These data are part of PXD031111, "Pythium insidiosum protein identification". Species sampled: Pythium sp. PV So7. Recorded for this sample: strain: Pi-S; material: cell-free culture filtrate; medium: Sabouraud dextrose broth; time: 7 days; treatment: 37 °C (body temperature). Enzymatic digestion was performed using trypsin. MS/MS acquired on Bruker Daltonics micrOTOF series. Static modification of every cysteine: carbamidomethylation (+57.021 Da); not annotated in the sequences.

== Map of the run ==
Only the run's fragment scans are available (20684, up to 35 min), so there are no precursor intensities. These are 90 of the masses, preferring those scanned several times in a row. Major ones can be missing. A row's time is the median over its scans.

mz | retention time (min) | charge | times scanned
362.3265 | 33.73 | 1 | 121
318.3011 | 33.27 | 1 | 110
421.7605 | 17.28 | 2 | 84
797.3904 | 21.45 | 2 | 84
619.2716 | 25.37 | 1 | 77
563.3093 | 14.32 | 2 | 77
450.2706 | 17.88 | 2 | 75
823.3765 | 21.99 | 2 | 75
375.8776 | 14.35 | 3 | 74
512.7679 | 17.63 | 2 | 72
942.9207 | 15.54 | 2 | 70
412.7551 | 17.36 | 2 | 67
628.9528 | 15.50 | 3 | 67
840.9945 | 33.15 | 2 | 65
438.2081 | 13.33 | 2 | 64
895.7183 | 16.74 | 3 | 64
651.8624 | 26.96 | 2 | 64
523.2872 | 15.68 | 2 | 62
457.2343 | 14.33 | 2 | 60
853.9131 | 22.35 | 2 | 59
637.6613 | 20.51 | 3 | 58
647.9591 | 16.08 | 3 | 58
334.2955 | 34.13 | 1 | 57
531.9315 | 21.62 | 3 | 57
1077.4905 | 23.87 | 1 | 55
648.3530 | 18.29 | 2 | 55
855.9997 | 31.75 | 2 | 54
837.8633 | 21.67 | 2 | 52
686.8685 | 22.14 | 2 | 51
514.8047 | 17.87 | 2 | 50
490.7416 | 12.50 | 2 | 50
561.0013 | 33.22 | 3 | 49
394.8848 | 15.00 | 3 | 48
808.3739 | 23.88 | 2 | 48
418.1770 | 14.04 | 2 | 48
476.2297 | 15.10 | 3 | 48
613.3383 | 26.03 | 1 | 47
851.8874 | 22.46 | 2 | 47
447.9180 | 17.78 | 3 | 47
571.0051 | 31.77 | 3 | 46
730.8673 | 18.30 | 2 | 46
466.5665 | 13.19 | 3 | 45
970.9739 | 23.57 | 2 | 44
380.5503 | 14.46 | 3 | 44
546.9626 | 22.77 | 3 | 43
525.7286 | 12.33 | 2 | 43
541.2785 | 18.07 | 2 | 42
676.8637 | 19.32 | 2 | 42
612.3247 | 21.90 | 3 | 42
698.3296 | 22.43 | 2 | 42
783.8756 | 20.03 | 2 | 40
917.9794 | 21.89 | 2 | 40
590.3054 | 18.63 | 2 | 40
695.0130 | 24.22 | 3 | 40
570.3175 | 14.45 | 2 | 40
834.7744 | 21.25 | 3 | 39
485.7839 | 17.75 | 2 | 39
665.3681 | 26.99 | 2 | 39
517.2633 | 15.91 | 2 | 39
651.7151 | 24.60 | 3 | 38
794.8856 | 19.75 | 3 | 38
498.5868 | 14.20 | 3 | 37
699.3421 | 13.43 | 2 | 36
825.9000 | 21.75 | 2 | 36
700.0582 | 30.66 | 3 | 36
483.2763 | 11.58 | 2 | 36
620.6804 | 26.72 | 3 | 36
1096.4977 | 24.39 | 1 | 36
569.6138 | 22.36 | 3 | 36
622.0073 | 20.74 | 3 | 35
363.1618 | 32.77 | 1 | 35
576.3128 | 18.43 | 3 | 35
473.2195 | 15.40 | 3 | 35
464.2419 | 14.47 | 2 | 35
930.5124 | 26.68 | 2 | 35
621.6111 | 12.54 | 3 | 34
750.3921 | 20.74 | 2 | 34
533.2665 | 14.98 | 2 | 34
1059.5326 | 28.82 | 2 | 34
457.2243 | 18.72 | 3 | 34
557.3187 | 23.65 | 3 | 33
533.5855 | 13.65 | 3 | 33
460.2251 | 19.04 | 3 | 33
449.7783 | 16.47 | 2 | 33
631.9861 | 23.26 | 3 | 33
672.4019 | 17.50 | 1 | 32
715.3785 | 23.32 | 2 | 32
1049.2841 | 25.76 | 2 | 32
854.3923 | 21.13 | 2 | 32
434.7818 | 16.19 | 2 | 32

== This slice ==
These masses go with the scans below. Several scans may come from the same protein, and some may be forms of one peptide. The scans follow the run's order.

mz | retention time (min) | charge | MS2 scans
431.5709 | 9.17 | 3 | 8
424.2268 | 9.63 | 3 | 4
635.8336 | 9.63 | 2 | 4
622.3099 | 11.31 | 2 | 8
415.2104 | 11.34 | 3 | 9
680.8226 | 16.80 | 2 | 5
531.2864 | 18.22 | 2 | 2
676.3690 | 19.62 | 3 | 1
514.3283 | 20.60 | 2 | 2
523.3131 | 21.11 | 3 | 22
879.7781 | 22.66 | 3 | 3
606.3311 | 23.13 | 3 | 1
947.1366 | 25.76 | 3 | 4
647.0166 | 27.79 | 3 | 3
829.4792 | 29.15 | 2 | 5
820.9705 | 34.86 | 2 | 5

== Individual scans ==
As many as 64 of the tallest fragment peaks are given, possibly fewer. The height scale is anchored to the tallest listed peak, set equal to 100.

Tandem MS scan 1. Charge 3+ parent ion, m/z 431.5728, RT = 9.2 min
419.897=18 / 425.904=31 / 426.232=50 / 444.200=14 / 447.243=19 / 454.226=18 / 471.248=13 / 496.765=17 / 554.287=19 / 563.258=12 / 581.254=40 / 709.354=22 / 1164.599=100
Assignments:
444.200 → y3
447.243 → y7(2+)
454.226 → b5-17
471.248 → b5
554.287 → y9(2+)
581.254 → y4
709.354 → y5
1164.599 → y10
Interpretation: KGDVAIKHCHK
Posterior probability: 99%
Lower-ranked matches: none close
Protein: a variant or close relative of Mucin-like protein (P43SY_003952, A0AAD5LU42, Pythium insidiosum)

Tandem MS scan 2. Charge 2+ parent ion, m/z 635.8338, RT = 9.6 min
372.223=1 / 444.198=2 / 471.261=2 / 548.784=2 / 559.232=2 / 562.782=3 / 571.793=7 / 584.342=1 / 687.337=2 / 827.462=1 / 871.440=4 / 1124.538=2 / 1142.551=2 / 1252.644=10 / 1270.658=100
Assignments:
444.198 → y3
471.261 → b5
559.232 → y4
562.782 → b10(2+)
571.793 → y10(2+)
584.342 → b6
687.337 → y5
827.462 → b8
871.440 → y7
1124.538 → b10
1142.551 → y10
1270.658 → p
Interpretation: KGDVAIKDCHK
Posterior probability: 99%
Lower-ranked matches: none close
Protein: Mucin-like protein (P43SY_003952, A0AAD5LU42, Pythium insidiosum)

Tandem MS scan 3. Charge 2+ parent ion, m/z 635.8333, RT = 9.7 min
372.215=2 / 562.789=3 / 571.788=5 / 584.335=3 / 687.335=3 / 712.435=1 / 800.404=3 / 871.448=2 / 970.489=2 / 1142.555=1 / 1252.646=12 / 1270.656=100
The same precursor as scan 2 and at about the same time. Shared peaks include scan 2's b6, b10(2+), y5, y7, y10 and y10(2+).
Assignments:
562.789 → b10(2+)
571.788 → y10(2+)
584.335 → b6
687.335 → y5
712.435 → b7
800.404 → y6
871.448 → y7
1142.555 → y10
1270.656 → p
Interpretation: KGDVAIKDCHK
Posterior probability: 99%
Lower-ranked matches: none close
Protein: Mucin-like protein (P43SY_003952, A0AAD5LU42, Pythium insidiosum)

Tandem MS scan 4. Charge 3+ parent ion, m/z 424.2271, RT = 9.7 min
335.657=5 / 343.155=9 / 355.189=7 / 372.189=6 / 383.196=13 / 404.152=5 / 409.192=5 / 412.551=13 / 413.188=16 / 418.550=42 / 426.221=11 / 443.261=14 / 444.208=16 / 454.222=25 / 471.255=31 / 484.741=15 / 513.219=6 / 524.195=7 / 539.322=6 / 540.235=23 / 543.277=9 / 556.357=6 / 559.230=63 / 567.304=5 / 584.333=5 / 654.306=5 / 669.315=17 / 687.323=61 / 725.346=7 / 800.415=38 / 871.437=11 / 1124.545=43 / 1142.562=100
Same neutral mass as scan 2, in a different charge state and at about the same time. The peaks in common include that scan's b5, b6, b10, y3, y4, y5, y7 and y10.
Assignments:
335.657 → y5-17(2+)
383.196 → b4-17
418.550 → p-17(3+)
443.261 → a5
444.208 → y3
454.222 → b5-17
471.255 → b5
543.277 → y9(2+)
559.230 → y4
567.304 → b6-17
584.333 → b6
669.315 → y5-18
687.323 → y5
800.415 → y6
871.437 → y7
1124.545 → b10
1142.562 → y10
Interpretation: KGDVAIKDCHK
Posterior probability: 99%
Lower-ranked matches: none close
Protein: Mucin-like protein (P43SY_003952, A0AAD5LU42, Pythium insidiosum)

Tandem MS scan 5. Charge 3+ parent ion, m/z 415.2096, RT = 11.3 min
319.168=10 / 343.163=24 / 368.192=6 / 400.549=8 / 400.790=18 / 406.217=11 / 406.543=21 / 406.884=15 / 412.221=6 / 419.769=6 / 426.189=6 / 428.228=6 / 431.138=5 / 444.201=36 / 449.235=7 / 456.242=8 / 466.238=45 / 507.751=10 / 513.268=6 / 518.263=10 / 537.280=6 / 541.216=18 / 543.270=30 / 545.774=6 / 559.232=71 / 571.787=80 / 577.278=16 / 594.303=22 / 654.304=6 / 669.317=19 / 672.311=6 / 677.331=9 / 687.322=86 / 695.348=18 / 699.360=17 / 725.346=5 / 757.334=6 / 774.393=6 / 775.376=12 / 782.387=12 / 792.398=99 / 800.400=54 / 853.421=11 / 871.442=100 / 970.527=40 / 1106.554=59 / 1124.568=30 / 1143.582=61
Assignments:
343.163 → int. GDVA
426.189 → y3-18
444.201 → b5
541.216 → y4-18
543.270 → y9(2+)
559.232 → y4
571.787 → y10(2+)
669.317 → y5-18
687.322 → y5
782.387 → y6-18
800.400 → b8
853.421 → y7-18
871.442 → y7
970.527 → y8
1124.568 → y10-18
Interpretation: TGDVALKDCHK
Posterior probability: 99%
Lower-ranked matches: none close
Protein: Mucin-like protein (P43SY_001114, A0AAD5LNI3, Pythium insidiosum)

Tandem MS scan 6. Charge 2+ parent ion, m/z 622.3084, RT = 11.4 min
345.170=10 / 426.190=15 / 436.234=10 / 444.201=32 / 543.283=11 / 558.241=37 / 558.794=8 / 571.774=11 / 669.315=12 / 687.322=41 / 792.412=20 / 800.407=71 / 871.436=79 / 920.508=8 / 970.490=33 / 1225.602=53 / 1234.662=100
The same neutral mass as scan 5, in a different charge state and at about the same time. The peaks in common include scan 5's b5, b8, y5, y7, y9(2+) and y10(2+).
Assignments:
426.190 → b5-18
436.234 → y7(2+)
444.201 → b5
543.283 → y9(2+)
571.774 → y10(2+)
669.315 → y5-18
687.322 → y5
800.407 → b8
871.436 → y7
970.490 → y8
Interpretation: TGDVALKDCHK
Posterior probability: 99%
Lower-ranked matches: none close
Protein: Mucin-like protein (P43SY_001114, A0AAD5LNI3, Pythium insidiosum)

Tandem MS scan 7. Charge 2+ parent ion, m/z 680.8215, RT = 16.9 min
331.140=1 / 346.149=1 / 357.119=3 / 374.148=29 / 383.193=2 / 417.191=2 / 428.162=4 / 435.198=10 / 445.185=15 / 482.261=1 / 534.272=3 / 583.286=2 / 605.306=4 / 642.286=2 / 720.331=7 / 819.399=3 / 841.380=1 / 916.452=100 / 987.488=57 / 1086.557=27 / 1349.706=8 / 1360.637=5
Assignments:
331.140 → int. CVA
346.149 → a3
357.119 → b3-17
374.148 → b3
383.193 → int. APVD
417.191 → y3-18
428.162 → b4-17
435.198 → y3
445.185 → b4
482.261 → int. PVDAV
534.272 → y4
605.306 → y5
642.286 → int. PVDAVC
720.331 → y6
819.399 → y7
916.452 → y8
987.488 → y9
1086.557 → y10
1360.637 → p
Interpretation: NCVAPVDAVCQK
Posterior probability: 99%
Lower-ranked matches: none close
Protein: Mucin-like protein (P43SY_001114, A0AAD5LNI3, Pythium insidiosum)

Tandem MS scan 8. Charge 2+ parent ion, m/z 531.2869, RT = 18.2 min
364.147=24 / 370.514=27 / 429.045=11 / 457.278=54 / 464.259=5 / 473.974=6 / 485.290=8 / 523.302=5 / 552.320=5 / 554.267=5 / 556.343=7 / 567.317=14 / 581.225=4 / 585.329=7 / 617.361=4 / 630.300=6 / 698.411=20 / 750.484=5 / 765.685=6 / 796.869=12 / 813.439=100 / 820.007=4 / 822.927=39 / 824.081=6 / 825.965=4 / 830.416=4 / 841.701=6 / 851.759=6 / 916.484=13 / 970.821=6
Assignments:
364.147 → b3
585.329 → y6
698.411 → y7
813.439 → y8
Interpretation: TFDIQPGGVK
Posterior probability: 90%
Lower-ranked matches: none close
Protein: Uncharacterized protein (P43SY_009234, A0AAD5M3D1, Pythium insidiosum)

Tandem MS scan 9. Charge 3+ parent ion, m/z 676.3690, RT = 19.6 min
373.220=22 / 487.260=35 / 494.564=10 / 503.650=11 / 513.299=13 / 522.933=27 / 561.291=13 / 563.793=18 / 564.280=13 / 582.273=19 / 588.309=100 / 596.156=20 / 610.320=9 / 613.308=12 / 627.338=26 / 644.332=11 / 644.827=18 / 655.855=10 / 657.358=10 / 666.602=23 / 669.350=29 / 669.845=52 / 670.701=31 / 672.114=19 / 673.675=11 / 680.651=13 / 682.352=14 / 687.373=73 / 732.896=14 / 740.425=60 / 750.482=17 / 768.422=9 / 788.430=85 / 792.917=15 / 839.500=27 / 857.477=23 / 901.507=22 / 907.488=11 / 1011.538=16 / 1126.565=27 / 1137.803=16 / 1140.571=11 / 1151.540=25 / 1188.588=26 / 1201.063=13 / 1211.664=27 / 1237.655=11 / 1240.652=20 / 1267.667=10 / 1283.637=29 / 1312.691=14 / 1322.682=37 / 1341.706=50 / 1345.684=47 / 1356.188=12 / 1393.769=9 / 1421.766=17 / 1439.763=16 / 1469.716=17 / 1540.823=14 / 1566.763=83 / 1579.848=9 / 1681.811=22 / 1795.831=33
Assignments:
373.220 → y3
487.260 → y4
563.793 → b11(2+)
588.309 → y5
610.320 → b6-17
627.338 → b6
644.332 → y12(2+)
670.701 → p-17(3+)
687.373 → y6
740.425 → b7
788.430 → y7
839.500 → b8
901.507 → y8
1011.538 → b10
1126.565 → b11
1188.588 → y11
1322.682 → b13-18
1421.766 → b14-18
1439.763 → b14
1540.823 → b15
Interpretation: VGKDVQIVGDDLTVTNPTR
Posterior probability: 99%
Lower-ranked matches: none close
Protein: phosphopyruvate hydratase (P43SY_002025, A0AAD5Q813, Pythium insidiosum)

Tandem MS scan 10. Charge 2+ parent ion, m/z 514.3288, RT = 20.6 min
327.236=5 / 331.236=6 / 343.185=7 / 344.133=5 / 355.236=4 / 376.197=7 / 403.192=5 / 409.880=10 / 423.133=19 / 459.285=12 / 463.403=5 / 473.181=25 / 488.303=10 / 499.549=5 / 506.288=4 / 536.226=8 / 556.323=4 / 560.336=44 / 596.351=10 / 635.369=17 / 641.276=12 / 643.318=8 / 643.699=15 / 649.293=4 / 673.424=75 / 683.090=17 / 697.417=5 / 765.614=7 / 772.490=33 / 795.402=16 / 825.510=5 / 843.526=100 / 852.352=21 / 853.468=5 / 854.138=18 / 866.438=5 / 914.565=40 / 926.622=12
Assignments:
327.236 → a4
331.236 → y3
355.236 → b4
459.285 → y4
560.336 → y5
673.424 → y6
697.417 → b7
772.490 → y7
825.510 → y8-18
843.526 → y8
914.565 → y9
Interpretation: LAAVLTQLAK
Posterior probability: 99%
Lower-ranked matches: none close
Protein: S1/P1 nuclease (P43SY_002586, A0AAD5LTQ2, Pythium insidiosum)

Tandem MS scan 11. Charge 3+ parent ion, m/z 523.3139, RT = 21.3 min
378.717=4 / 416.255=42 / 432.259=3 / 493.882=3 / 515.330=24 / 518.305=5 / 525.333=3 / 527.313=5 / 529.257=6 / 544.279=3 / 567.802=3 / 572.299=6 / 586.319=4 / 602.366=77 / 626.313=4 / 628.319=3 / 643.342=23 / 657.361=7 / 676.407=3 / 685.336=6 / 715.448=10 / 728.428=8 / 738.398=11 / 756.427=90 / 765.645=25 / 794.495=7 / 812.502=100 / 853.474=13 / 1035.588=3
Assignments:
378.717 → b7(2+)
544.279 → b5
657.361 → b6
728.428 → a7
756.427 → b7
812.502 → y7
Interpretation: KNATELVGWLPLVK
Posterior probability: 40%
Lower-ranked matches: none close
Protein: S1/P1 nuclease (P43SY_002586, A0AAD5LTQ2, Pythium insidiosum), if the peptide is right

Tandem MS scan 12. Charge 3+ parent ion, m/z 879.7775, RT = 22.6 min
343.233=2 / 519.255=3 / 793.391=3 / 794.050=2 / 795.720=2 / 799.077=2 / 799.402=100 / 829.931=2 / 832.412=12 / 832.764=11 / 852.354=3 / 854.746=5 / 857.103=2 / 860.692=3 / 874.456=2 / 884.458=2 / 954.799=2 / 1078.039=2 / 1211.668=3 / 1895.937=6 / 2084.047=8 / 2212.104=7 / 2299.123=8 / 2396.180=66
Assignments:
799.402 → b10
1078.039 → y21(2+)
1895.937 → y18
2084.047 → y20
2212.104 → y22
2299.123 → y23
2396.180 → y24
Interpretation: AAVPSGASTGEFEALELRDGGAAYLGK
Posterior probability: 90%
Lower-ranked matches: none close
Protein: phosphopyruvate hydratase (P43SY_002025, A0AAD5Q813, Pythium insidiosum)

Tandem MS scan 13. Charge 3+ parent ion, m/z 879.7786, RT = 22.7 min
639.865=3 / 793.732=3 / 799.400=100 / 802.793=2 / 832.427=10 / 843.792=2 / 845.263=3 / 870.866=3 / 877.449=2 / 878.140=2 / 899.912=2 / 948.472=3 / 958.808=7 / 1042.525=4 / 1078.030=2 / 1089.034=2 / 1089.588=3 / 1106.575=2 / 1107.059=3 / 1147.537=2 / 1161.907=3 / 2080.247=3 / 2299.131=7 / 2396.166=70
Same precursor as scan 12 and at about the same time. Recurring here: that scan's b10, y21(2+), y23 and y24.
Assignments:
799.400 → b10
948.472 → y18(2+)
1042.525 → y20(2+)
1078.030 → y21(2+)
2299.131 → y23
2396.166 → y24
Interpretation: AAVPSGASTGEFEALELRDGGAAYLGK
Posterior probability: 60%
Lower-ranked matches: none close
Protein: phosphopyruvate hydratase (P43SY_002025, A0AAD5Q813, Pythium insidiosum), if the peptide is right

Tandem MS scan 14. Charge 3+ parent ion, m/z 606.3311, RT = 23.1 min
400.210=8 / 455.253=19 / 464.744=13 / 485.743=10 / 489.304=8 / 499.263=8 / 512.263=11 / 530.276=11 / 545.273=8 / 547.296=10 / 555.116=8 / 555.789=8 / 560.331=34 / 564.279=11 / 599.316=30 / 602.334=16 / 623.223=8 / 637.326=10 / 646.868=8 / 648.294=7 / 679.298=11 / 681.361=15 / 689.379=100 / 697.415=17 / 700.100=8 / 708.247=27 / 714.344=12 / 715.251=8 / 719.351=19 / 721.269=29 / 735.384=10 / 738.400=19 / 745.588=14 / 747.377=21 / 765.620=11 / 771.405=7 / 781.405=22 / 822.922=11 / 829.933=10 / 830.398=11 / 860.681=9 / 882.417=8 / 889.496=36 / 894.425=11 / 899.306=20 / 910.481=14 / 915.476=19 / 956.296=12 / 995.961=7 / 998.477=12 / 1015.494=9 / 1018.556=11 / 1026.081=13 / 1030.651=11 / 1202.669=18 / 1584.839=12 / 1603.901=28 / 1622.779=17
Assignments:
455.253 → b4
489.304 → y5
560.331 → y6
599.316 → b6
681.361 → b7-17
689.379 → y7
738.400 → y15(2+)
781.405 → b8-18
889.496 → y9
998.477 → b10-17
1015.494 → b10
1018.556 → y10
Interpretation: VNQIGSVTESIEAVTAAK
Posterior probability: 99%
Lower-ranked matches: none close
Protein: phosphopyruvate hydratase (P43SY_002025, A0AAD5Q813, Pythium insidiosum)

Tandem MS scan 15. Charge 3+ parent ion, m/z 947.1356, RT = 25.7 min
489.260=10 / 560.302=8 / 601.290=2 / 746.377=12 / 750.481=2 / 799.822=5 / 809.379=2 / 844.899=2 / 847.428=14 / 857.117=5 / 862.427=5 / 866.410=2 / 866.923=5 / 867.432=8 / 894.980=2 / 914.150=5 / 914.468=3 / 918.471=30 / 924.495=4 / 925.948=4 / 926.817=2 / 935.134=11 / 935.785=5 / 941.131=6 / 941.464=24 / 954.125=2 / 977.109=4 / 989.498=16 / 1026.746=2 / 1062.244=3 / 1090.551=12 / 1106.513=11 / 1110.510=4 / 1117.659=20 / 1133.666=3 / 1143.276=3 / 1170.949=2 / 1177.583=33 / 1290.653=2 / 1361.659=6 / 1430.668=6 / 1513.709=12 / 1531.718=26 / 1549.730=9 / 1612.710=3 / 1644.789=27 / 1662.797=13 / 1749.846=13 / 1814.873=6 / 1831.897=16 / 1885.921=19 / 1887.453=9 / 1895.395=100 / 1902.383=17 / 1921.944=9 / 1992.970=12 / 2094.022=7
Assignments:
489.260 → y4
560.302 → y5
601.290 → b5
746.377 → y6
847.428 → y7
866.410 → b16-18(2+)
866.923 → b16-17(2+)
867.432 → y17(2+)
918.471 → y8
925.948 → b17(2+)
941.131 → p-18(3+)
941.464 → p-17(3+)
989.498 → y9
1090.551 → y10
1106.513 → b9
1177.583 → y11
1290.653 → y12
1361.659 → b12
1430.668 → b13-18
1531.718 → b14-18
1549.730 → b14
1644.789 → b15-18
1662.797 → b15
1749.846 → b16
1921.944 → b18
1992.970 → b19
2094.022 → b20
Interpretation: VLSDWDKDFPGTSTISTAATWADQVK
Posterior probability: 90%
Lower-ranked matches: none close
Protein: S1/P1 nuclease (P43SY_002586, A0AAD5LTQ2, Pythium insidiosum)

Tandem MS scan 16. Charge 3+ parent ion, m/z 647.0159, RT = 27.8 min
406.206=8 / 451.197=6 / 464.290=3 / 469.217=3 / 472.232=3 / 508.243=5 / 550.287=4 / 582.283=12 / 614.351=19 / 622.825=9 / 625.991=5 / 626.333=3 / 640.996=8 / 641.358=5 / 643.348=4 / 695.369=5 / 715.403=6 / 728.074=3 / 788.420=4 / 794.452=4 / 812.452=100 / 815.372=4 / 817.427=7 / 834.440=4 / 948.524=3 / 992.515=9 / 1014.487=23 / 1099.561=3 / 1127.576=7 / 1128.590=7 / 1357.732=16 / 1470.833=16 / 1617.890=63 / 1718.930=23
Assignments: no ion series assigned
Interpretation: no reliable match

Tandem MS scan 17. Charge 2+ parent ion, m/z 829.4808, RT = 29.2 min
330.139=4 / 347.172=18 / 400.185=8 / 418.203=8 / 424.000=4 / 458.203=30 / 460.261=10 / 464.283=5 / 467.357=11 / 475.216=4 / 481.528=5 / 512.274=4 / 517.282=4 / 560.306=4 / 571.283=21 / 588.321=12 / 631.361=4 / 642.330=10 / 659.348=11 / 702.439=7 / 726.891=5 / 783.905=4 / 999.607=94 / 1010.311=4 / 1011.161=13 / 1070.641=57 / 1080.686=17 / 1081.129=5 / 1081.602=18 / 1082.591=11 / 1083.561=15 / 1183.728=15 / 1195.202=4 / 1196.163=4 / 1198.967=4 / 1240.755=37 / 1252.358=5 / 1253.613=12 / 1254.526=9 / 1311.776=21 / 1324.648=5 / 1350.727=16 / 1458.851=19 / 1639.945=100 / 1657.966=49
Assignments:
330.139 → b3-17
347.172 → b3
418.203 → b4
458.203 → b5-17
571.283 → b6-17
588.321 → b6
642.330 → b7-17
659.348 → b7
702.439 → y6
999.607 → y9
1070.641 → y10
1183.728 → y11
1240.755 → y12
1311.776 → y13
1458.851 → y14
Interpretation: QAFAGLAPTVLESLLK
Posterior probability: 90%
Lower-ranked matches: none close
Protein: S1/P1 nuclease (P43SY_002586, A0AAD5LTQ2, Pythium insidiosum)

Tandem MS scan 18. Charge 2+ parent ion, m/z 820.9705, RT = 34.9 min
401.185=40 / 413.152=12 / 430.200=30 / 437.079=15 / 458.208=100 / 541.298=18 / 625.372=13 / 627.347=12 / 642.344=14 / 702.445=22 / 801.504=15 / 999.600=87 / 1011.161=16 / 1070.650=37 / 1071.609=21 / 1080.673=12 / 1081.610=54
Compared with scan 17, the neutral mass is about 17.02 Da lighter. Shared peaks include scan 17's y6, y9 and y10. Moved by the same mass: that scan's b4 to 401.185.
Assignments:
401.185 → b4
458.208 → b5
702.445 → y6
801.504 → y7
999.600 → y9
1070.650 → y10
Interpretation: [Gln->pyro-Glu]-QAFAGLAPTVLESLLK
Posterior probability: 90%
Lower-ranked matches: none close
Protein: S1/P1 nuclease (P43SY_002586, A0AAD5LTQ2, Pythium insidiosum)

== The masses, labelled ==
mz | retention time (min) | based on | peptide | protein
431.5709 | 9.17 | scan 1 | KGDVAIKHCHK | a variant or close relative of Mucin-like protein (A0AAD5LU42)
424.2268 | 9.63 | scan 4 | KGDVAIKDCHK | Mucin-like protein (A0AAD5LU42)
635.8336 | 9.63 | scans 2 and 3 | KGDVAIKDCHK | Mucin-like protein (A0AAD5LU42)
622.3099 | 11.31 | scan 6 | TGDVALKDCHK | Mucin-like protein (A0AAD5LNI3)
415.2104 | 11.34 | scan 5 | TGDVALKDCHK | Mucin-like protein (A0AAD5LNI3)
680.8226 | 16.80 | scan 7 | NCVAPVDAVCQK | Mucin-like protein (A0AAD5LNI3)
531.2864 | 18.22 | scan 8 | TFDIQPGGVK | Uncharacterized protein (A0AAD5M3D1)
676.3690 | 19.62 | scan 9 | VGKDVQIVGDDLTVTNPTR | phosphopyruvate hydratase (A0AAD5Q813)
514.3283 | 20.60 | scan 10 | LAAVLTQLAK | S1/P1 nuclease (A0AAD5LTQ2)
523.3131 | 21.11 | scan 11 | KNATELVGWLPLVK (only a guess) | S1/P1 nuclease (A0AAD5LTQ2), if the peptide is right
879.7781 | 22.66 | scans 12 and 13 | AAVPSGASTGEFEALELRDGGAAYLGK | phosphopyruvate hydratase (A0AAD5Q813)
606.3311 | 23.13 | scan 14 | VNQIGSVTESIEAVTAAK | phosphopyruvate hydratase (A0AAD5Q813)
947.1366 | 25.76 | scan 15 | VLSDWDKDFPGTSTISTAATWADQVK | S1/P1 nuclease (A0AAD5LTQ2)
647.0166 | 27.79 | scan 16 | not assigned | -
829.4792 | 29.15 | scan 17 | QAFAGLAPTVLESLLK | S1/P1 nuclease (A0AAD5LTQ2)
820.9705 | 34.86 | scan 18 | [Gln->pyro-Glu]-QAFAGLAPTVLESLLK | S1/P1 nuclease (A0AAD5LTQ2)

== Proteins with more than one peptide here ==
- Scans 1, 2, 3 and 4: 2 peptides of Mucin-like protein (P43SY_003952, A0AAD5LU42, Pythium insidiosum) or of its close relatives.
- Scans 5, 6 and 7: 2 peptides of Mucin-like protein (P43SY_001114, A0AAD5LNI3, Pythium insidiosum). These scans cover residues 166-176 and 187-198 of its 548 residues.
- Scans 9, 12 and 14: 3 peptides of phosphopyruvate hydratase (P43SY_002025, A0AAD5Q813, Pythium insidiosum). These scans cover residues 33-59, 322-340 and 357-374 of its 453 residues. Scan 13 may belong here too.
- Scans 10, 15, 17 and 18: 3 peptides of S1/P1 nuclease (P43SY_002586, A0AAD5LTQ2, Pythium insidiosum). These scans cover residues 51-76, 122-137 and 319-328 of its 336 residues. Scan 11 may belong here too.